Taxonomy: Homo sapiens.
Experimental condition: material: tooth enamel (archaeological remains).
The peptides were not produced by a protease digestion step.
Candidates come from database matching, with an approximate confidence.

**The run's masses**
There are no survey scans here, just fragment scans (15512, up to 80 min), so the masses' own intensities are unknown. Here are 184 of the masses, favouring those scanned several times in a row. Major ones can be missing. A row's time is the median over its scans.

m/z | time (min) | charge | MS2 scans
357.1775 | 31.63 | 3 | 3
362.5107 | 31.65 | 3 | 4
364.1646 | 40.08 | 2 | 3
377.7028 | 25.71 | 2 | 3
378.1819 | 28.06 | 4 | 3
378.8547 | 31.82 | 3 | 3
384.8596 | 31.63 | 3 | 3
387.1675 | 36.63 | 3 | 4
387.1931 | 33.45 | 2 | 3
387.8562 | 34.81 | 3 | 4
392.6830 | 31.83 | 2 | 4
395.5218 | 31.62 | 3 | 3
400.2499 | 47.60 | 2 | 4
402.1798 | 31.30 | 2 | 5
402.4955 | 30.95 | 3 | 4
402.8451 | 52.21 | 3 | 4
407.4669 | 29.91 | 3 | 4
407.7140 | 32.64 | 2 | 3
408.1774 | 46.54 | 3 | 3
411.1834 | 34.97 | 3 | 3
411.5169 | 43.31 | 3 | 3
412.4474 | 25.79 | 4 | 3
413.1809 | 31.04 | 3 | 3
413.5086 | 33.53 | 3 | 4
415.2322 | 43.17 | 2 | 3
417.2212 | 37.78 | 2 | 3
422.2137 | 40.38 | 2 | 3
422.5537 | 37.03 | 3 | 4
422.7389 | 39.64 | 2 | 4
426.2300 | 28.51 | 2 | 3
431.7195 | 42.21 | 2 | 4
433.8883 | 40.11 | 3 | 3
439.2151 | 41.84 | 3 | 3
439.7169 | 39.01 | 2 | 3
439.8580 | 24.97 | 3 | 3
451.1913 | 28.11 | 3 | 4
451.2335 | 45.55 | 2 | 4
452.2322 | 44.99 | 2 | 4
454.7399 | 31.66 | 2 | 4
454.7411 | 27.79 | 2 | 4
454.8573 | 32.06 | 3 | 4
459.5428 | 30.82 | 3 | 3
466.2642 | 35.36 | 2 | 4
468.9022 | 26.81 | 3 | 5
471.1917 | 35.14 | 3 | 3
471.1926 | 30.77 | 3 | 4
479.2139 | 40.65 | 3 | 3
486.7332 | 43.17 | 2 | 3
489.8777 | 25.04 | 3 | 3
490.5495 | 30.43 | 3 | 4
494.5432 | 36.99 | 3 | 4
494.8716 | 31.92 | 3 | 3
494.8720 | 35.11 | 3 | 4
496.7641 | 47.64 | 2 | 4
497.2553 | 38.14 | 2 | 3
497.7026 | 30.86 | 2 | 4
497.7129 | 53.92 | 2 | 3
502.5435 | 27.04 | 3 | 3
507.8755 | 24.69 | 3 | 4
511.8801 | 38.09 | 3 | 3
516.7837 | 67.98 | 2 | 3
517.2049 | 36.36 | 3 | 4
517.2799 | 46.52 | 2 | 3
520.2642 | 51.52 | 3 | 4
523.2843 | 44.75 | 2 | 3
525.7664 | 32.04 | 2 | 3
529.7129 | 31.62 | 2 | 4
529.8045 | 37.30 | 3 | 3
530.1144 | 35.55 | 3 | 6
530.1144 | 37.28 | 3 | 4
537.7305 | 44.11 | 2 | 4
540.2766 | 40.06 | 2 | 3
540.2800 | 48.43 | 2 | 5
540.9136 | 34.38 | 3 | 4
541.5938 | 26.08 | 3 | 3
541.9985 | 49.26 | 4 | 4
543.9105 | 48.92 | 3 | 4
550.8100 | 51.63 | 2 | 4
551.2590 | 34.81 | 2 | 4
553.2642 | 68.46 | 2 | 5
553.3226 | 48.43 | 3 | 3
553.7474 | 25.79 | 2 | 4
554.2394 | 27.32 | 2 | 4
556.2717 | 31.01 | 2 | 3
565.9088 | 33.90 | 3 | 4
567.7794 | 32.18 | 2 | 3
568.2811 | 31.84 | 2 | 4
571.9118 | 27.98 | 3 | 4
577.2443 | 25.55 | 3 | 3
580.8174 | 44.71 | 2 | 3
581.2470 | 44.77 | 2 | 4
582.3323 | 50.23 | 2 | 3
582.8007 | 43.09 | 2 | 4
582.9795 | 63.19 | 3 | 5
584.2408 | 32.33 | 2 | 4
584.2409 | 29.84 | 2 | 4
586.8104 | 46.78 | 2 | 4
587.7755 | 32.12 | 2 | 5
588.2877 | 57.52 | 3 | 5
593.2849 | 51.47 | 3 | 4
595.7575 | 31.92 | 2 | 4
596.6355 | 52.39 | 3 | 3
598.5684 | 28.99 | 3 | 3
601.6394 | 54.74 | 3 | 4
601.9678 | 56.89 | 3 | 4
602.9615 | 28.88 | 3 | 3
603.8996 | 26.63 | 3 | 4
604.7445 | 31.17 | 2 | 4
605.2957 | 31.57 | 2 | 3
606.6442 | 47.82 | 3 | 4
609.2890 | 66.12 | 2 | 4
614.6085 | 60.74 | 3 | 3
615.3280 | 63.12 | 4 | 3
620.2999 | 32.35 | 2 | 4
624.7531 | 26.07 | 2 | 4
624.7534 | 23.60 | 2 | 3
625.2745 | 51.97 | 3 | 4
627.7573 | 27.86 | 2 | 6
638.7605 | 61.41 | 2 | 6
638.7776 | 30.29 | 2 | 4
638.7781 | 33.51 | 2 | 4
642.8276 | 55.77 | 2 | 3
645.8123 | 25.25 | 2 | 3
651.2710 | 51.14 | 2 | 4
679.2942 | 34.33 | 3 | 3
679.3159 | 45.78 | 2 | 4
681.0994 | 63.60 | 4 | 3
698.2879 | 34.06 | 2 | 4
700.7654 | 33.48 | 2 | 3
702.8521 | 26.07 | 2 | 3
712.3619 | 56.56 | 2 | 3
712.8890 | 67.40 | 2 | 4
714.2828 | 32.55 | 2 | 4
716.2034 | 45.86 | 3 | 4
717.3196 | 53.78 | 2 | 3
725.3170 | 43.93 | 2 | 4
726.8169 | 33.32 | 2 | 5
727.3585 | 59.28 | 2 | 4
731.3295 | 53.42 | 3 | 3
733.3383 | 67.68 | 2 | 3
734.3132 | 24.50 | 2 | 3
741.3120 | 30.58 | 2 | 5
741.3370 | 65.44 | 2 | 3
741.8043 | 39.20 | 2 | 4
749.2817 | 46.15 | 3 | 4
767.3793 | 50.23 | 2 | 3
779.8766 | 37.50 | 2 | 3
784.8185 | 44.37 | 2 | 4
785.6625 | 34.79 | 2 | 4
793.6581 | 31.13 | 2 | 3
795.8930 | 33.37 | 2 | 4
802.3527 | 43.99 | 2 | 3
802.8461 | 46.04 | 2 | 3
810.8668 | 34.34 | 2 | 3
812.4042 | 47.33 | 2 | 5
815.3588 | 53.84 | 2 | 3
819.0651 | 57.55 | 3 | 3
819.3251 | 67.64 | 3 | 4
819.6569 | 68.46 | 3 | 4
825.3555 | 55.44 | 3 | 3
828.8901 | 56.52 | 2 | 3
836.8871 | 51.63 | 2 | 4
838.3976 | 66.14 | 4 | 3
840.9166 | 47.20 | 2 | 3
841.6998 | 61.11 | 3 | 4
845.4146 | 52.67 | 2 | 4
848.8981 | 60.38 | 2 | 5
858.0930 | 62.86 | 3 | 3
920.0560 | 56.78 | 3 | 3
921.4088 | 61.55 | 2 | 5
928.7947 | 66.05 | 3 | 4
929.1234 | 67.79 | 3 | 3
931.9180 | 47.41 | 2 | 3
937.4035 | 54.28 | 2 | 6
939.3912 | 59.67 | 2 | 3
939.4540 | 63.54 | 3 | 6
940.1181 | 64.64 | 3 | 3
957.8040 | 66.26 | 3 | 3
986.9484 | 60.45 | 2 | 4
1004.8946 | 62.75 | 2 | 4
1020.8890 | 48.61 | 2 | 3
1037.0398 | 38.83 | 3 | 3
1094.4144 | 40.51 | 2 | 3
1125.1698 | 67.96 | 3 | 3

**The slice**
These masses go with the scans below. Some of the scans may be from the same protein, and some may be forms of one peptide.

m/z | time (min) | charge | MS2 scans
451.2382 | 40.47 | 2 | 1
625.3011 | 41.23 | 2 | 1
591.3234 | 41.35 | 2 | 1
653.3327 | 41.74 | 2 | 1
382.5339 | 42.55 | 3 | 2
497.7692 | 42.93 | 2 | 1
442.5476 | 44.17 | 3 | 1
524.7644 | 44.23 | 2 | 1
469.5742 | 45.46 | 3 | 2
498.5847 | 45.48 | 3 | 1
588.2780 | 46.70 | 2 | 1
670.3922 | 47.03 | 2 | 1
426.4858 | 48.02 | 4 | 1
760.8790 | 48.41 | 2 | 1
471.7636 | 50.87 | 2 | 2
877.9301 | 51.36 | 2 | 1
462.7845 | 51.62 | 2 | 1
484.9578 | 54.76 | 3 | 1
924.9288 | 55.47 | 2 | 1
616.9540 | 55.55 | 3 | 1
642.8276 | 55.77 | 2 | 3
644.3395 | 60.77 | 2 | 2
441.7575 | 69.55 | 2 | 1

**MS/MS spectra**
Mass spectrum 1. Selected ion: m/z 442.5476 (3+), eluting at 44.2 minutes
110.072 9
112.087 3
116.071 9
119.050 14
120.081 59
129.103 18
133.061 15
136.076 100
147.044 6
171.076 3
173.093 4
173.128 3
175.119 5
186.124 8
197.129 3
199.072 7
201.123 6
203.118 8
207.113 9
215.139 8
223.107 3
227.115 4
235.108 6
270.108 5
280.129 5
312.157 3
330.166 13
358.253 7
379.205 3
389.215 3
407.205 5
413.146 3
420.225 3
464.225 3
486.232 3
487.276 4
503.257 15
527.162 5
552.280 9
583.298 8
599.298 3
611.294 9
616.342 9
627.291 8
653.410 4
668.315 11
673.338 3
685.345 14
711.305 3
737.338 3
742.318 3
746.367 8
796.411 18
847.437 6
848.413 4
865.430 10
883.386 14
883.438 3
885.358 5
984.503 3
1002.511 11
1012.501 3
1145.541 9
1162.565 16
Leading candidate: YSRYGFGKSFN
Confidence: near certain
Other contenders: -
From: Ameloblastin (AMBN, Q9NP70)
Labelled peaks: [(112.087, "immonium R-17"), (120.081, "immonium F"), (133.061, "y1"), (136.076, "immonium Y"), (223.107, "a2"), (280.129, "y2"), (407.205, "b3"), (420.225, "int(FGKS)"), (464.225, "int(SRYG)"), (552.280, "y5"), (599.298, "a5"), (627.291, "b5"), (1145.541, "y10-17"), (1162.565, "y10")]

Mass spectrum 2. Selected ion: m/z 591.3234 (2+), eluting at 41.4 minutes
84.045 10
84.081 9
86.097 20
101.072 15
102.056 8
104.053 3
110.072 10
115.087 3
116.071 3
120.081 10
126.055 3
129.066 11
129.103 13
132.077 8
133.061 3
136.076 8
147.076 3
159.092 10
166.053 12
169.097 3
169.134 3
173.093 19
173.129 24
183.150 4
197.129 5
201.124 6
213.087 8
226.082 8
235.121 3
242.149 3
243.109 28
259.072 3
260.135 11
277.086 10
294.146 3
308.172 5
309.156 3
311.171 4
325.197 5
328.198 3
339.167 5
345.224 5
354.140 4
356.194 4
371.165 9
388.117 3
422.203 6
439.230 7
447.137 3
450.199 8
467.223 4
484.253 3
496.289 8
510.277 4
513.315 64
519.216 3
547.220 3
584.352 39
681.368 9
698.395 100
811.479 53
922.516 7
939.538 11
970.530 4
Leading candidate: GANQLNAPARLG
Confidence: near certain
Other contenders: -
From: Ameloblastin (AMBN, Q9NP70)
Labelled peaks: [(84.045, "immonium Q-17"), (86.097, "immonium L/I"), (101.072, "a2"), (129.066, "b2"), (169.097, "int(AP)"), (226.082, "b3-17"), (242.149, "int(QL)"), (243.109, "b3"), (325.197, "int(PAR)"), (328.198, "y3-17"), (345.224, "y3"), (354.140, "b4-17"), (356.194, "int(NQL)"), (371.165, "b4"), (467.223, "b5-17"), (484.253, "b5"), (496.289, "y5-17"), (513.315, "y5"), (584.352, "y6"), (681.368, "y7-17"), (698.395, "y7"), (811.479, "y8"), (922.516, "y9-17"), (939.538, "y9")]

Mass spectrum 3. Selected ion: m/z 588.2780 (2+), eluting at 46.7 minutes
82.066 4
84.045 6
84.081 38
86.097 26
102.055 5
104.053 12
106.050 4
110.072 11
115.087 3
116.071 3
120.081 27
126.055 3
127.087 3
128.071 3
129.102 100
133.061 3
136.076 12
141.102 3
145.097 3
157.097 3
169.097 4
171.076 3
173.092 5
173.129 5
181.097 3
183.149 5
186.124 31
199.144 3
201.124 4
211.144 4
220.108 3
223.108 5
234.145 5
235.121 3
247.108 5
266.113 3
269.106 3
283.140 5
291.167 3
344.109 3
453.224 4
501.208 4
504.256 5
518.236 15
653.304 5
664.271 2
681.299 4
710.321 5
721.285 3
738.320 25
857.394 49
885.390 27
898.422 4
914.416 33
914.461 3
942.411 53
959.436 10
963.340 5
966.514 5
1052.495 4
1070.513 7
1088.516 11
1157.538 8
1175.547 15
Leading candidate: (pyro)-QYSRYGFGKS
Confidence: near certain
Other contenders: -
From: Ameloblastin (AMBN, Q9NP70)
Labelled peaks: [(84.045, "a1"), (84.081, "immonium K-17"), (106.050, "y1"), (120.081, "immonium F"), (136.076, "immonium Y"), (234.145, "y2"), (247.108, "a2"), (291.167, "y3"), (501.208, "b4-17"), (518.236, "b4"), (653.304, "a5"), (664.271, "b5-17"), (681.299, "b5"), (710.321, "a6"), (738.320, "b6"), (857.394, "a7"), (885.390, "b7"), (914.416, "a8"), (942.411, "b8"), (1052.495, "b9-18"), (1070.513, "b9"), (1175.547, "precursor")]

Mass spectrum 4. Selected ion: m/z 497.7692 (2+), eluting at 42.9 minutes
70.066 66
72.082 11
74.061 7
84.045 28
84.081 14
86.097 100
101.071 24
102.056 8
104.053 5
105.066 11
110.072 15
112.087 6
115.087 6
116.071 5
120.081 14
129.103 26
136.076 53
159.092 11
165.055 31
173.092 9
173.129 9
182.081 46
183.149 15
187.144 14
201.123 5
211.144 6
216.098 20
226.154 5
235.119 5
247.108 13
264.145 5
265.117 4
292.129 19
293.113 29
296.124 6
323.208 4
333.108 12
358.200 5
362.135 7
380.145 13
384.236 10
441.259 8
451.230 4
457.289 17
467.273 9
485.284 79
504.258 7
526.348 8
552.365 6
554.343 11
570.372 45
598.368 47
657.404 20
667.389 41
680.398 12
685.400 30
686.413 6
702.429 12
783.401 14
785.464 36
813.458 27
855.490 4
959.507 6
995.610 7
Leading candidate: RLNTLSQY
Confidence: near certain
Other contenders: -
From: Ameloblastin (AMBN, Q9NP70)
Labelled peaks: [(74.061, "immonium T"), (84.045, "immonium Q-17"), (86.097, "immonium L/I"), (101.071, "immonium Q"), (112.087, "immonium R-17"), (136.076, "immonium Y"), (173.129, "int(LS-28)"), (182.081, "y1"), (201.123, "int(LS)"), (216.098, "int(NT)"), (292.129, "y2-18"), (293.113, "y2-17"), (380.145, "y3-17"), (384.236, "b3"), (457.289, "a4"), (467.273, "b4-18"), (485.284, "b4"), (570.372, "a5"), (598.368, "b5"), (657.404, "a6"), (667.389, "b6-18"), (685.400, "b6"), (785.464, "a7"), (813.458, "b7")]

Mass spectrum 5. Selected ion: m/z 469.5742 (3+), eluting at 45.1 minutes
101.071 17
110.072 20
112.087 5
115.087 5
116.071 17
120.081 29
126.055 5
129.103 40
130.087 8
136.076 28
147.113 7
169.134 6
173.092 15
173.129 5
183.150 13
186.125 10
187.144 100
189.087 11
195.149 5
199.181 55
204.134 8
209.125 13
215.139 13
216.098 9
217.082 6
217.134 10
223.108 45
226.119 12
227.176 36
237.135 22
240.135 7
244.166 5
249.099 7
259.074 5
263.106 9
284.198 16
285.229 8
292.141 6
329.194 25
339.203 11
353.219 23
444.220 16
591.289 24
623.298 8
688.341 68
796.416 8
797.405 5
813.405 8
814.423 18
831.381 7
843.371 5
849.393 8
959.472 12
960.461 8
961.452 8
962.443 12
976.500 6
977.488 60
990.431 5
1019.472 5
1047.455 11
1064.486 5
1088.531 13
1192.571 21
Leading candidate: TLSQYSRYGFGK
Confidence: very likely
Other contenders: -
From: Ameloblastin (AMBN, Q9NP70)
Labelled peaks: [(101.071, "immonium Q"), (112.087, "immonium R-17"), (120.081, "immonium F"), (129.103, "y1-18"), (130.087, "y1-17"), (136.076, "immonium Y"), (147.113, "y1"), (186.125, "y2-18"), (187.144, "a2"), (204.134, "y2"), (215.139, "b2"), (796.416, "y7-18"), (814.423, "y7"), (959.472, "y8-18"), (960.461, "y8-17"), (977.488, "y8"), (1192.571, "y10")]

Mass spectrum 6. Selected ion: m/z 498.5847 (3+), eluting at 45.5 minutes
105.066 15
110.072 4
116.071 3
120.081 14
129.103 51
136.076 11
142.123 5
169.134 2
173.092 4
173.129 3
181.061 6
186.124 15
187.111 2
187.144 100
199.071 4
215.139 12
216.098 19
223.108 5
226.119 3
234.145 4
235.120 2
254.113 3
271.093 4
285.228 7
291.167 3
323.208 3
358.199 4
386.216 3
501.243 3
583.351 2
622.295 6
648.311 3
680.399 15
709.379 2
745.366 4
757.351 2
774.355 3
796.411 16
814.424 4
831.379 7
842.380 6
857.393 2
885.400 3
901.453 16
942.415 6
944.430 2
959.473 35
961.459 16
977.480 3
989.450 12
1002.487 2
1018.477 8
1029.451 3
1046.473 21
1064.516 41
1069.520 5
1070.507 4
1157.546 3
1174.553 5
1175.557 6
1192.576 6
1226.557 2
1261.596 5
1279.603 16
Compared with scan 5, this peptide measures about 87.03 Da heavier. Shared peaks include scan 5's b2. Shifted by that mass: scan 5's y1 to 234.145 (y2 here), y2 to 291.167 (y3 here), y7 to 901.453 (y8 here), y8 to 1064.516 (y9 here), y10 to 1279.603 (y11 here).
Leading candidate: TLSQYSRYGFGKS
Confidence: near certain
Other contenders: -
From: Ameloblastin (AMBN, Q9NP70)
Labelled peaks: [(120.081, "immonium F"), (136.076, "immonium Y"), (186.124, "int(GK)"), (187.144, "a2"), (215.139, "b2"), (216.098, "int(SQ)"), (234.145, "y2"), (291.167, "y3"), (622.295, "b11-17^2+"), (796.411, "y7-18"), (814.424, "y7"), (901.453, "y8"), (1064.516, "y9"), (1175.557, "y10-17"), (1192.576, "y10"), (1261.596, "y11-18"), (1279.603, "y11")]

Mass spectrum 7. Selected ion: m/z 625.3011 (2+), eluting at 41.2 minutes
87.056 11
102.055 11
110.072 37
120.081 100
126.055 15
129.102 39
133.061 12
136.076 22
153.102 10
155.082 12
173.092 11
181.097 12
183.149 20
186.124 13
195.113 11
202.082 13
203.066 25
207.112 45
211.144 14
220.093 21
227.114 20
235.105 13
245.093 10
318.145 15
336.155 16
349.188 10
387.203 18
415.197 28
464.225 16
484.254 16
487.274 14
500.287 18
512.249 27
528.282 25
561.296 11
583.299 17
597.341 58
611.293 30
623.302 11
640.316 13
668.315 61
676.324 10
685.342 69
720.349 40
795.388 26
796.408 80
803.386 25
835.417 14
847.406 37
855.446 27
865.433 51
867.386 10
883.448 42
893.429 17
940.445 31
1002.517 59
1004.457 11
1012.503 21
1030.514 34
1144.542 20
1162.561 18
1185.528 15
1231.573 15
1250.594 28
Leading candidate: SRYGFGKSFNS
Confidence: near certain
Other contenders: -
From: Ameloblastin (AMBN, Q9NP70)
Labelled peaks: [(87.056, "immonium N"), (120.081, "immonium F"), (136.076, "immonium Y"), (202.082, "y2-18"), (203.066, "y2-17"), (220.093, "y2"), (227.114, "b2-17"), (464.225, "b4"), (583.299, "a5"), (611.293, "b5"), (640.316, "a6"), (668.315, "b6"), (796.408, "b7"), (855.446, "a8"), (865.433, "b8-18"), (883.448, "b8"), (1002.517, "a9"), (1012.503, "b9-18"), (1030.514, "b9"), (1144.542, "b10"), (1162.561, "y10")]

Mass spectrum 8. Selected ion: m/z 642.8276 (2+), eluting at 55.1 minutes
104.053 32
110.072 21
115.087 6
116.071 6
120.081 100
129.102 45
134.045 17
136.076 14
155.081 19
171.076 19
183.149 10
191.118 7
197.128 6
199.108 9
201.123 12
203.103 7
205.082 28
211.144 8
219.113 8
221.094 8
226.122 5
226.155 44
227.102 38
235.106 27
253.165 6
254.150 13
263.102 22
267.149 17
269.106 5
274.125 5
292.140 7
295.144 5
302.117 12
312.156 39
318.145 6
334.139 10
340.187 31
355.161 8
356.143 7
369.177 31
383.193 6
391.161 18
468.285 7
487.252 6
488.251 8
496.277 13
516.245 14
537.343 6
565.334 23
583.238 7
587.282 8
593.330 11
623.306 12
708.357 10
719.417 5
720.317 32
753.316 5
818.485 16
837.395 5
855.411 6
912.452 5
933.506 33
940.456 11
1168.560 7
Leading candidate: PKPELPGVDFAD
Confidence: near certain
Other contenders: -
From: Ameloblastin (AMBN, Q9NP70)
Labelled peaks: [(120.081, "immonium F"), (134.045, "y1"), (205.082, "y2"), (226.155, "b2"), (254.150, "int(PGV)"), (334.139, "y3-18"), (340.187, "int(PEL)"), (369.177, "int(PGVD)"), (468.285, "int(KPEL)"), (516.245, "int(PGVDF)"), (537.343, "a5"), (565.334, "b5"), (587.282, "int(PGVDFA)"), (593.330, "int(PELPGV)"), (719.417, "b7"), (720.317, "y7"), (818.485, "b8"), (933.506, "b9")]

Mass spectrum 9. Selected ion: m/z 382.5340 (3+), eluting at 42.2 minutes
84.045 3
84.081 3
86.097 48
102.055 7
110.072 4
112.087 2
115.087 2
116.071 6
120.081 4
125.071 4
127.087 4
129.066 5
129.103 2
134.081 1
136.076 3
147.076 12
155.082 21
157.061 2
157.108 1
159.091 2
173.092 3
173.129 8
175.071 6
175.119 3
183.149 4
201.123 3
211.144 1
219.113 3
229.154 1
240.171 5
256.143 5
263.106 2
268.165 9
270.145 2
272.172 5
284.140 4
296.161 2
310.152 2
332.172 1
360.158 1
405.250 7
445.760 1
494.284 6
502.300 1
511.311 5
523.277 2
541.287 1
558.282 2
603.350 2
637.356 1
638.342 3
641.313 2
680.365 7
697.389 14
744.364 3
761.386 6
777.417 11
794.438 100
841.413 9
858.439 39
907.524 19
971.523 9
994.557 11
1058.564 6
Leading candidate: SSLPWM(ox)RPR
Confidence: near certain
Other contenders: -
From: Ameloblastin (AMBN, Q9NP70)
Labelled peaks: [(86.097, "immonium L/I"), (112.087, "immonium R-17"), (147.076, "a2"), (157.061, "b2-18"), (157.108, "y1-18"), (159.091, "immonium W"), (175.071, "b2"), (175.119, "y1"), (270.145, "b3-18"), (272.172, "y2"), (511.311, "y4-64"), (558.282, "y4-17"), (697.389, "y5-64"), (744.364, "y5-17"), (761.386, "y5"), (794.438, "y6-64"), (841.413, "y6-17"), (858.439, "y6"), (907.524, "y7-64"), (971.523, "y7"), (994.557, "y8-64"), (1058.564, "y8")]

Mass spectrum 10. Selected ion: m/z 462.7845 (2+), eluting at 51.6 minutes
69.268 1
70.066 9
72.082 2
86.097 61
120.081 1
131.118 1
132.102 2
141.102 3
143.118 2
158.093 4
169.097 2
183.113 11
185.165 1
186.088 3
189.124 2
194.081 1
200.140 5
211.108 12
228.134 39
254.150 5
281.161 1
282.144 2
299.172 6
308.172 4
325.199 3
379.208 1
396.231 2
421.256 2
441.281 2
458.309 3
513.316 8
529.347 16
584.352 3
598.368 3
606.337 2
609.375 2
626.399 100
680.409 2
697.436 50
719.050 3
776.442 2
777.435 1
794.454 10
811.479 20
Leading candidate: LNAPARLGI
Confidence: near certain
Other contenders: -
From: Ameloblastin (AMBN, Q9NP70)
Labelled peaks: [(70.066, "immonium P"), (86.097, "immonium L/I"), (132.102, "y1"), (141.102, "int(AP-28)"), (158.093, "int(NA-28)"), (169.097, "int(AP)"), (186.088, "int(NA)"), (189.124, "y2"), (200.140, "a2"), (211.108, "b2-17"), (228.134, "b2"), (281.161, "b3-18"), (282.144, "b3-17"), (299.172, "b3"), (325.199, "int(PAR)"), (441.281, "y4-17"), (458.309, "y4"), (529.347, "y5"), (606.337, "b6-17"), (609.375, "y6-17"), (626.399, "y6"), (680.409, "y7-17"), (697.436, "y7"), (776.442, "b8-17"), (794.454, "y8-17"), (811.479, "y8")]

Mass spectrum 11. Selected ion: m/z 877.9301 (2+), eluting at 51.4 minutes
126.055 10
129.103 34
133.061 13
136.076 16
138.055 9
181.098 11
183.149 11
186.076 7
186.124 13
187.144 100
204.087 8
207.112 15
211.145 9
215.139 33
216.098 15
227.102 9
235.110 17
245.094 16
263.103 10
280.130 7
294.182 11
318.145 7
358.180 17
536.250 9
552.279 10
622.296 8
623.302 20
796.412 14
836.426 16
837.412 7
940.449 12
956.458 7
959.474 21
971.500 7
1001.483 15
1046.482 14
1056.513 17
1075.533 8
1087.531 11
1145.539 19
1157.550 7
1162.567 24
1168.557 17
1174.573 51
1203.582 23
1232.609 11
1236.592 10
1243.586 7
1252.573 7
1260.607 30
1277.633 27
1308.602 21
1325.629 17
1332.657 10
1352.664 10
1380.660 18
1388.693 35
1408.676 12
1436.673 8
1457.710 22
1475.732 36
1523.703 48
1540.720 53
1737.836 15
Compared with scan 6, this peptide measures about 261.11 Da heavier. The peaks in common include scan 6's b2. Shifted by that mass: that scan's y3 to 552.279 (y5 here), y7 to 1075.533 (y9 here), y8 to 1162.567 (y10 here), y9 to 1325.629 (y11 here), y11 to 1540.720 (y13 here).
Leading candidate: TLSQYSRYGFGKSFN
Confidence: near certain
Other contenders: -
From: Ameloblastin (AMBN, Q9NP70)
Labelled peaks: [(133.061, "y1"), (136.076, "immonium Y"), (186.124, "int(GK)"), (187.144, "a2"), (207.112, "int(SF-28)"), (215.139, "b2"), (216.098, "int(SQ)"), (235.110, "int(SF)"), (263.103, "y2-17"), (280.130, "y2"), (552.279, "y5"), (622.296, "b11-17^2+"), (836.426, "b7"), (1056.513, "b9"), (1075.533, "y9"), (1145.539, "y10-17"), (1162.567, "y10"), (1203.582, "b10"), (1232.609, "a11"), (1243.586, "b11-17"), (1260.607, "b11"), (1308.602, "y11-17"), (1325.629, "y11"), (1388.693, "b12"), (1436.673, "y12-17"), (1457.710, "b13-18"), (1475.732, "b13"), (1523.703, "y13-17"), (1540.720, "y13")]

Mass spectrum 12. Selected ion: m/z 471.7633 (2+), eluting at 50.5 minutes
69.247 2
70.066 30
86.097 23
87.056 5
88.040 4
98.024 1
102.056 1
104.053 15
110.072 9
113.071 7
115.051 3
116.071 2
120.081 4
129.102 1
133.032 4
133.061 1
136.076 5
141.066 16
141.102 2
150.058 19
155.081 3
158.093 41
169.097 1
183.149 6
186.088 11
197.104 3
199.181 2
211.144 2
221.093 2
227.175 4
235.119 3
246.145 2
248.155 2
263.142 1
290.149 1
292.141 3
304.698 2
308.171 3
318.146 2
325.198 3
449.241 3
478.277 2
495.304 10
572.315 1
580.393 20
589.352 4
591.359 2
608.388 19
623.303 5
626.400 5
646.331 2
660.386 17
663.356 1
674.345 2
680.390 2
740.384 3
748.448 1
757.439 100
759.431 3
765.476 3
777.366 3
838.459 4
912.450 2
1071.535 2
Leading candidate: NAPARLGIM
Confidence: near certain
Other contenders: -
From: Ameloblastin (AMBN, Q9NP70)
Labelled peaks: [(70.066, "immonium P"), (86.097, "immonium L/I"), (87.056, "a1"), (104.053, "immonium M"), (141.102, "int(AP-28)"), (150.058, "y1"), (158.093, "a2"), (169.097, "int(AP)"), (186.088, "b2"), (263.142, "y2"), (325.198, "int(PAR)"), (495.304, "int(PARLG)"), (589.352, "y5"), (608.388, "int(PARLGI)"), (660.386, "y6"), (663.356, "b7-17"), (680.390, "b7"), (757.439, "y7")]

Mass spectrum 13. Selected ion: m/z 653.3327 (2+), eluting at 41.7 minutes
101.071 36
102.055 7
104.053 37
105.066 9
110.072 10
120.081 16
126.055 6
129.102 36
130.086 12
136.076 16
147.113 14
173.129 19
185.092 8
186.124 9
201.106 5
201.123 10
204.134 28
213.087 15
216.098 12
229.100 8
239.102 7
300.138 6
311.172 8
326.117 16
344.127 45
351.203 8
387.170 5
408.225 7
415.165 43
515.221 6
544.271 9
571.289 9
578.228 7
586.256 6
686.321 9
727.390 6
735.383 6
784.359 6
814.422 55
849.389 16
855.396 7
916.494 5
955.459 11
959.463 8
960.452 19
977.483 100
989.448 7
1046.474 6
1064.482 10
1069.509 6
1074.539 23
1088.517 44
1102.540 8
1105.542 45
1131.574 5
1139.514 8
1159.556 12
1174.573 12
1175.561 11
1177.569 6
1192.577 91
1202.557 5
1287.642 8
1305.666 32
Relative to scan 5, the neutral mass is about 101.05 Da lighter. Shared peaks include that scan's y1, y2, y7, y8 and y10.
Leading candidate: LSQYSRYGFGK
Confidence: near certain
Other contenders: -
From: Ameloblastin (AMBN, Q9NP70)
Labelled peaks: [(101.071, "immonium Q"), (120.081, "immonium F"), (129.102, "y1-18"), (130.086, "y1-17"), (136.076, "immonium Y"), (147.113, "y1"), (173.129, "a2"), (186.124, "y2-18"), (201.123, "b2"), (204.134, "y2"), (216.098, "int(SQ)"), (311.172, "b3-18"), (351.203, "y3"), (408.225, "y4"), (544.271, "y9-18^2+"), (571.289, "y5"), (727.390, "y6"), (735.383, "b6"), (814.422, "y7"), (955.459, "b8"), (960.452, "y8-17"), (977.483, "y8"), (1074.539, "a9"), (1088.517, "y9-17"), (1102.540, "b9"), (1105.542, "y9"), (1159.556, "b10"), (1174.573, "y10-18"), (1192.577, "y10"), (1305.666, "precursor")]

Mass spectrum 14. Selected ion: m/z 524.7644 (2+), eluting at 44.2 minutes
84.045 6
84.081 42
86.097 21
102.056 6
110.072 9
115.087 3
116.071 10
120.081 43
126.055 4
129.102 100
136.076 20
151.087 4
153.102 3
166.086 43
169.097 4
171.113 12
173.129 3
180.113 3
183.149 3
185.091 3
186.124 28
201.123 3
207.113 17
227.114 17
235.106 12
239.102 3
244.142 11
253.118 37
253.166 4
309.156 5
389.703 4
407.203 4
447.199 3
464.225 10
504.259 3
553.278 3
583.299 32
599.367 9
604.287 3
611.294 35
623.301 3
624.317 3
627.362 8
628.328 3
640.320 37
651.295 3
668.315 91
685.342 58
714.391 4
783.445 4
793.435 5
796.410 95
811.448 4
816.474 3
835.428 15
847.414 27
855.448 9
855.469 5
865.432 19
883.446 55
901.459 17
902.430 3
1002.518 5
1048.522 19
Against scan 7, the neutral mass is about 201.07 Da lighter. Recurring here: scan 7's b4, b5, b6, b7 and b8.
Leading candidate: SRYGFGKSF
Confidence: near certain
Other contenders: -
From: Ameloblastin (AMBN, Q9NP70)
Labelled peaks: [(84.081, "immonium K-17"), (120.081, "immonium F"), (136.076, "immonium Y"), (166.086, "y1"), (186.124, "int(GK)"), (227.114, "b2-17"), (235.106, "y2-18"), (244.142, "b2"), (253.118, "y2"), (389.703, "b7-18^2+"), (407.203, "b3"), (447.199, "b4-17"), (464.225, "b4"), (583.299, "a5"), (611.294, "b5"), (624.317, "y6-18"), (640.320, "a6"), (651.295, "b6-17"), (668.315, "b6"), (796.410, "b7"), (855.448, "a8"), (865.432, "b8-18"), (883.446, "b8"), (1048.522, "precursor")]

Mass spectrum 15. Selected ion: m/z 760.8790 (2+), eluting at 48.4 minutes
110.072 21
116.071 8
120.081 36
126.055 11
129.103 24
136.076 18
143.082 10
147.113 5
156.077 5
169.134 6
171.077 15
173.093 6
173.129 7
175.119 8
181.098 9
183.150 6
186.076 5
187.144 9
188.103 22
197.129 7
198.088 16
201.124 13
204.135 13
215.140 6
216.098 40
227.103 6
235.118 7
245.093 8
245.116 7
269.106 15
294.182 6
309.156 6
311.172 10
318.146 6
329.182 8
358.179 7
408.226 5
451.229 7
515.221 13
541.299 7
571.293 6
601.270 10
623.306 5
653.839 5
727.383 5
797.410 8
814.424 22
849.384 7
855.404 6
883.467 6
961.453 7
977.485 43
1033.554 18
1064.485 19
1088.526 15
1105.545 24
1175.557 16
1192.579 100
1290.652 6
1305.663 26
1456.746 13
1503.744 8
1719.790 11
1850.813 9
Against scan 5, the neutral mass is about 114.04 Da heavier. The peaks in common include that scan's y1, y2, y7, y8 and y10. Shifted by that mass: that scan's b2 to 329.182 (b3 here).
Leading candidate: NTLSQYSRYGFGK
Confidence: near certain
Other contenders: -
From: Ameloblastin (AMBN, Q9NP70)
Labelled peaks: [(120.081, "immonium F"), (129.103, "y1-18"), (136.076, "immonium Y"), (147.113, "y1"), (173.129, "int(LS-28)"), (187.144, "int(TL-28)"), (188.103, "a2"), (197.129, "int(TL-18)"), (198.088, "b2-18"), (201.124, "int(LS)"), (204.135, "y2"), (215.140, "int(TL)"), (216.098, "b2"), (311.172, "b3-18"), (329.182, "b3"), (408.226, "y4"), (571.293, "y5"), (814.424, "y7"), (977.485, "y8"), (1088.526, "y9-17"), (1105.545, "y9"), (1175.557, "y10-17"), (1192.579, "y10"), (1305.663, "y11")]

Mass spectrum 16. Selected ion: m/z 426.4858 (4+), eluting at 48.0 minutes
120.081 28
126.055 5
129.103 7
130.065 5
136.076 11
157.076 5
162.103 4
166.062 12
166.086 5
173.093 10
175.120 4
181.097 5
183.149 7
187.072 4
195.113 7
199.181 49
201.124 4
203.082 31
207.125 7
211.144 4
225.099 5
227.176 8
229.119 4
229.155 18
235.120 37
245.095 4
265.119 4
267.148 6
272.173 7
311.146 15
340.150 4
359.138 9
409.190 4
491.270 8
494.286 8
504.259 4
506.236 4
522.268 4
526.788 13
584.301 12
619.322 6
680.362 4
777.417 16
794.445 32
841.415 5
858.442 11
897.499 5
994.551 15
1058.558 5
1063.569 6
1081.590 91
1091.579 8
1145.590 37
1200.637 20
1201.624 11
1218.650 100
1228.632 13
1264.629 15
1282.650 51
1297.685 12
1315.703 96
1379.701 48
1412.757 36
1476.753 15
Relative to scan 9, this peptide measures about 557.33 Da heavier. Shared peaks include that scan's y1, y2, y6 and y8.
Leading candidate: LLPPHSSLPWM(ox)RPR
Confidence: near certain
Other contenders: -
From: Ameloblastin (AMBN, Q9NP70)
Labelled peaks: [(175.120, "y1"), (199.181, "a2"), (227.176, "b2"), (272.173, "y2"), (506.236, "int(PPHSS)"), (522.268, "int(PHSSL)"), (619.322, "int(PPHSSL)"), (794.445, "y6-64"), (841.415, "y6-17"), (858.442, "y6"), (1058.558, "y8"), (1081.590, "y9-64"), (1145.590, "y9"), (1218.650, "y10-64"), (1264.629, "y10-18"), (1282.650, "y10"), (1315.703, "y11-64"), (1379.701, "y11"), (1412.757, "y12-64"), (1476.753, "y12")]

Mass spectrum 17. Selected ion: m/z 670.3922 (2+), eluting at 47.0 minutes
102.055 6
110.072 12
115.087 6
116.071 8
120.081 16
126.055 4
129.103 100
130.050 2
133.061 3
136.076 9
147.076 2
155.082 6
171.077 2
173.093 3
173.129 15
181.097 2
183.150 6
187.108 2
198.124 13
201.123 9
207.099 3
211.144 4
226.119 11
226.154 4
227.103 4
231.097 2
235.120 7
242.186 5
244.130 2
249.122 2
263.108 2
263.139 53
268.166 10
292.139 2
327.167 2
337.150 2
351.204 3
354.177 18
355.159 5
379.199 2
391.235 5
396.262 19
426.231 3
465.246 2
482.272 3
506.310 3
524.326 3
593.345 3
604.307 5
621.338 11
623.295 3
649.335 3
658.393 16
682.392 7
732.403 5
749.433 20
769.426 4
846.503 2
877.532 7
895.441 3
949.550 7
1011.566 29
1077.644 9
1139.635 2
Leading candidate: SLKPQQPGLKPF
Confidence: likely
Other contenders: -
From: Ameloblastin (AMBN, Q9NP70), if the peptide is right
Labelled peaks: [(120.081, "immonium F"), (173.129, "a2"), (201.123, "b2"), (263.139, "y2"), (268.166, "int(PGL)"), (354.177, "int(PQQ)"), (391.235, "y3"), (396.262, "int(PGLK)"), (482.272, "int(KPQQ)"), (621.338, "int(PQQPGL)"), (658.393, "y6"), (682.392, "b6"), (769.426, "y7-17"), (949.550, "b9"), (1011.566, "y9"), (1077.644, "b10")]

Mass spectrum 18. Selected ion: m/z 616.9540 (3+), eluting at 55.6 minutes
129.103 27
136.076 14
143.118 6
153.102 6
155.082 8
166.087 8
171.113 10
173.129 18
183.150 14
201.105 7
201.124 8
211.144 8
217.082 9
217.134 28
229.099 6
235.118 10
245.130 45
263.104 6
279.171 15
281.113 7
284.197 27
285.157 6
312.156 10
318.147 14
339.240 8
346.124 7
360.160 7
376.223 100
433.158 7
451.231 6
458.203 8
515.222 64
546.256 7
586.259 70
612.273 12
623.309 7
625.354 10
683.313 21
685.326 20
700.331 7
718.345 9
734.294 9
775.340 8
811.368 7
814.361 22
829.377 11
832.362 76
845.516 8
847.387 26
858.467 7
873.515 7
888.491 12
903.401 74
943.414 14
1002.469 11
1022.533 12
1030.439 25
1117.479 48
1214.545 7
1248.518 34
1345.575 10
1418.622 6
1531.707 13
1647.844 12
Leading candidate: LGIMSSEEVAGGREDPMA
Confidence: very likely
Other contenders: -
From: Ameloblastin (AMBN, Q9NP70)
Labelled peaks: [(143.118, "a2"), (153.102, "b2-18"), (171.113, "b2"), (284.197, "b3"), (285.157, "int(VAGG)"), (318.147, "y3"), (346.124, "int(SEE)"), (433.158, "int(SSEE)"), (458.203, "int(GRED)"), (700.331, "b7-18"), (718.345, "b7"), (775.340, "y7"), (829.377, "b8-18"), (832.362, "y8"), (847.387, "b8"), (903.401, "y9"), (1002.469, "y10"), (1531.707, "b15")]

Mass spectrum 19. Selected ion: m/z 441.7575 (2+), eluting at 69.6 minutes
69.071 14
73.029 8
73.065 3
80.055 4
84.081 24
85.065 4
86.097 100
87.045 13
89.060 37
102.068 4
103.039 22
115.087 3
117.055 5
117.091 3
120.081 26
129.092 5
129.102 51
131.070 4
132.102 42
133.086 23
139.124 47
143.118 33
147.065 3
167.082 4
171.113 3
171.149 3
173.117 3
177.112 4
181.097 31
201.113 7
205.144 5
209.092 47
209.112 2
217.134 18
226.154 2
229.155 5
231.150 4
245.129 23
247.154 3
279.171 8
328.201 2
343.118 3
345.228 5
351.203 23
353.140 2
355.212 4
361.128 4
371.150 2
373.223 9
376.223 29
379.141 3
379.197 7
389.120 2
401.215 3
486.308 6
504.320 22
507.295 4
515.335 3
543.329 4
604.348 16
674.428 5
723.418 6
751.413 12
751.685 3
Leading candidate: (pyro)-QPGLKPFL
Confidence: likely
Other contenders: -
From: Ameloblastin (AMBN, Q9NP70), if the peptide is right
Labelled peaks: [(84.081, "immonium K-17"), (86.097, "immonium L/I"), (120.081, "immonium F"), (132.102, "y1"), (143.118, "int(GL-28)"), (171.113, "int(GL)"), (181.097, "a2"), (209.092, "b2"), (217.134, "int(PF-28)"), (226.154, "int(KP)"), (245.129, "int(PF)"), (279.171, "y2"), (351.203, "a4"), (373.223, "int(KPF)"), (376.223, "y3"), (379.197, "b4"), (486.308, "y4-18"), (504.320, "y4"), (507.295, "b5"), (604.348, "b6"), (674.428, "y6"), (723.418, "a7"), (751.413, "b7")]

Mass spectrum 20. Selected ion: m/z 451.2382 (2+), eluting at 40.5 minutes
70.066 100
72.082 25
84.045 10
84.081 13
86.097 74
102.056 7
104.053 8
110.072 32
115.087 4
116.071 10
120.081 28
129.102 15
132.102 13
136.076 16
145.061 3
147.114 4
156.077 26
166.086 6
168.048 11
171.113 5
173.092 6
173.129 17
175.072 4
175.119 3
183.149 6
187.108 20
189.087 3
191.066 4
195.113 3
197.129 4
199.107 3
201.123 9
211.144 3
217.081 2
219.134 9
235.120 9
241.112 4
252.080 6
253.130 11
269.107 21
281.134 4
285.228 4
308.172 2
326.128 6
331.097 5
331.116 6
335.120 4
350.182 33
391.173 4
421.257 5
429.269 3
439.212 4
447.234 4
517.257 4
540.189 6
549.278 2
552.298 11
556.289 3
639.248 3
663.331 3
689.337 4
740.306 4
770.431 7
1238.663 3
Leading candidate: MHGLLPPH
Confidence: near certain
Other contenders: -
From: Ameloblastin (AMBN, Q9NP70)
Labelled peaks: [(70.066, "immonium P"), (86.097, "immonium L/I"), (104.053, "immonium M"), (110.072, "immonium H"), (156.077, "y1"), (171.113, "int(GL)"), (183.149, "int(LP-28)"), (195.113, "int(PP)"), (211.144, "int(LP)"), (235.120, "y2-18"), (241.112, "a2"), (253.130, "y2"), (269.107, "b2"), (308.172, "int(HGL)"), (326.128, "b3"), (350.182, "y3"), (421.257, "int(HGLL)"), (439.212, "b4"), (552.298, "b5"), (770.431, "y7")]

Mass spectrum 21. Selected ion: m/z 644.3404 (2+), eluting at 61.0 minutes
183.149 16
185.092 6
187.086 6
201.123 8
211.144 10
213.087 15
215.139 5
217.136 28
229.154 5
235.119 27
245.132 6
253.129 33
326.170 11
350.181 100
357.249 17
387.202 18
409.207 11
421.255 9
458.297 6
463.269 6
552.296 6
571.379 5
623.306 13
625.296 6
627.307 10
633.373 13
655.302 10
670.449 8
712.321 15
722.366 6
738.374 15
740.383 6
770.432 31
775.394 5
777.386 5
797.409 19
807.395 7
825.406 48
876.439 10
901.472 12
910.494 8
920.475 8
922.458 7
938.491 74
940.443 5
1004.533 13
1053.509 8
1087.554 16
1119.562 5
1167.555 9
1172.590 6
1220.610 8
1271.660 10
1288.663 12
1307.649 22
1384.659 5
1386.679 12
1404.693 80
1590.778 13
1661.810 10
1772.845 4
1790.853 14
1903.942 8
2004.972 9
Compared with scan 20, this peptide measures about 386.20 Da heavier. The peaks in common include scan 20's y2, y3 and y7. Moved by the same mass: that scan's b2 to 655.302 (b5 here), b3 to 712.321 (b6 here), b4 to 825.406 (b7 here), b5 to 938.491 (b8 here).
Leading candidate: SLWMHGLLPPH
Confidence: near certain
Other contenders: -
From: Ameloblastin (AMBN, Q9NP70)
Labelled peaks: [(183.149, "int(LP-28)"), (201.123, "b2"), (211.144, "int(LP)"), (235.119, "y2-18"), (253.129, "y2"), (350.181, "y3"), (387.202, "b3"), (421.255, "int(HGLL)"), (463.269, "y4"), (627.307, "a5"), (633.373, "y6"), (655.302, "b5"), (712.321, "b6"), (770.432, "y7"), (797.409, "a7"), (807.395, "b7-18"), (825.406, "b7"), (901.472, "y8"), (910.494, "a8"), (920.475, "b8-18"), (938.491, "b8"), (1087.554, "y9")]

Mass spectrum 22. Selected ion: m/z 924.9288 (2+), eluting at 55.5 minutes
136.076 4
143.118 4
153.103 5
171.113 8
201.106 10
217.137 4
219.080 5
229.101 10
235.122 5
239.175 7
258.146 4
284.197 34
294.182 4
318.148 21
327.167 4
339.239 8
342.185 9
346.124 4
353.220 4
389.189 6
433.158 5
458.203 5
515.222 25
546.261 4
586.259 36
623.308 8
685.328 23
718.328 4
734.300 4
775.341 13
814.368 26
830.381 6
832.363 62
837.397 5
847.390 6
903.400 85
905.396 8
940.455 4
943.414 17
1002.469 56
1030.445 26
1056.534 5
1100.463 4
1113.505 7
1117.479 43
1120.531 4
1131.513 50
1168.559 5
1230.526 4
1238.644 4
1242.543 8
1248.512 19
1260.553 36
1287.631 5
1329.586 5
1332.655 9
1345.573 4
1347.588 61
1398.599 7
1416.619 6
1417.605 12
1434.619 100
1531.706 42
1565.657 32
Same neutral mass as scan 18, at another charge and at about the same time. Recurring here: scan 18's b3, b8, b15, y3, y7, y8, y9 and y10.
Leading candidate: LGIMSSEEVAGGREDPMA
Confidence: near certain
Other contenders: -
From: Ameloblastin (AMBN, Q9NP70)
Labelled peaks: [(143.118, "a2"), (153.103, "b2-18"), (171.113, "b2"), (201.106, "int(PM-28)"), (219.080, "int(MS)"), (229.101, "int(PM)"), (284.197, "b3"), (318.148, "y3"), (346.124, "int(SEE)"), (433.158, "int(SSEE)"), (458.203, "int(GRED)"), (775.341, "y7"), (832.363, "y8"), (847.390, "b8"), (903.400, "y9"), (1002.469, "y10"), (1242.543, "y12-18"), (1260.553, "y12"), (1287.631, "b13"), (1329.586, "y13-18"), (1347.588, "y13"), (1416.619, "y14-18"), (1434.619, "y14"), (1531.706, "b15"), (1565.657, "y15")]

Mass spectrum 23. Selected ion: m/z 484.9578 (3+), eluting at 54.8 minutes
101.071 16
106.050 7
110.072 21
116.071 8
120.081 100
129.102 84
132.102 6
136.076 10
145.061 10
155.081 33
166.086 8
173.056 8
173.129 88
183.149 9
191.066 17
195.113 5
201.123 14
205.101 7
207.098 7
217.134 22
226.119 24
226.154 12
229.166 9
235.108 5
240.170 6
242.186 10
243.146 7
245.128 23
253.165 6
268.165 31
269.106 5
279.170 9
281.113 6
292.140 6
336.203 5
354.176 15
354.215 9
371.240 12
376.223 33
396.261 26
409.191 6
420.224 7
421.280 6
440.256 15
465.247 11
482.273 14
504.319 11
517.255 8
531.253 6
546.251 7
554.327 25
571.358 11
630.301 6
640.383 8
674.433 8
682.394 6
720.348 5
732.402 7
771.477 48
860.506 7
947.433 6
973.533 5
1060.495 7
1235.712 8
Leading candidate: SLKPQQPGLKPFL
Confidence: near certain
Other contenders: -
From: Ameloblastin (AMBN, Q9NP70)
Labelled peaks: [(101.071, "immonium Q"), (120.081, "immonium F"), (132.102, "y1"), (173.129, "a2"), (201.123, "b2"), (268.165, "int(PGL)"), (279.170, "y2"), (354.176, "int(PQQ)"), (354.215, "int(KPQ)"), (376.223, "y3"), (396.261, "int(PGLK)"), (482.273, "int(KPQQ)"), (504.319, "y4"), (554.327, "b5"), (640.383, "int(PGLKPF)"), (682.394, "b6"), (771.477, "y7"), (1235.712, "y11-17")]

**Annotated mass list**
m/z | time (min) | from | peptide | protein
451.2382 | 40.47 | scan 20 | MHGLLPPH | AMBN
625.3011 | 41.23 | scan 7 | SRYGFGKSFNS | AMBN
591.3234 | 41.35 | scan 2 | GANQLNAPARLG | AMBN
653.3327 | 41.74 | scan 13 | LSQYSRYGFGK | AMBN
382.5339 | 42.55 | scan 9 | SSLPWM(ox)RPR | AMBN
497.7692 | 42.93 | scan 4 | RLNTLSQY | AMBN
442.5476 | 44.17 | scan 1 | YSRYGFGKSFN | AMBN
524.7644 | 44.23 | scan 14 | SRYGFGKSF | AMBN
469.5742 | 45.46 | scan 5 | TLSQYSRYGFGK | AMBN
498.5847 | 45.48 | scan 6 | TLSQYSRYGFGKS | AMBN
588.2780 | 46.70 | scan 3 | (pyro)-QYSRYGFGKS | AMBN
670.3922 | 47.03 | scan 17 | SLKPQQPGLKPF (uncertain) | AMBN, if the peptide is right
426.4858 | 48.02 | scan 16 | LLPPHSSLPWM(ox)RPR | AMBN
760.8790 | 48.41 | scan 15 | NTLSQYSRYGFGK | AMBN
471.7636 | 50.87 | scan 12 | NAPARLGIM | AMBN
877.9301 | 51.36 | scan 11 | TLSQYSRYGFGKSFN | AMBN
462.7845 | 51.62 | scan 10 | LNAPARLGI | AMBN
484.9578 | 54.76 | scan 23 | SLKPQQPGLKPFL | AMBN
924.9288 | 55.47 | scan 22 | LGIMSSEEVAGGREDPMA | AMBN
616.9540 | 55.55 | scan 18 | LGIMSSEEVAGGREDPMA | AMBN
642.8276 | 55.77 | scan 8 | PKPELPGVDFAD | AMBN
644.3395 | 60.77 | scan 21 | SLWMHGLLPPH | AMBN
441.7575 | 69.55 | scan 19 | (pyro)-QPGLKPFL (uncertain) | AMBN, if the peptide is right

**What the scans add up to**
- Scans 1, 2, 3, 4, 5, 6, 7, 8, 9, 10, 11, 12, 13, 14, 15, 16, 18, 20, 21, 22 and 23: 20 peptides of Ameloblastin (AMBN, Q9NP70). These scans cover residues 55-92, 115-127, 174-185 and 247-274 of its 447 residues. Scans 17 and 19 may belong here too.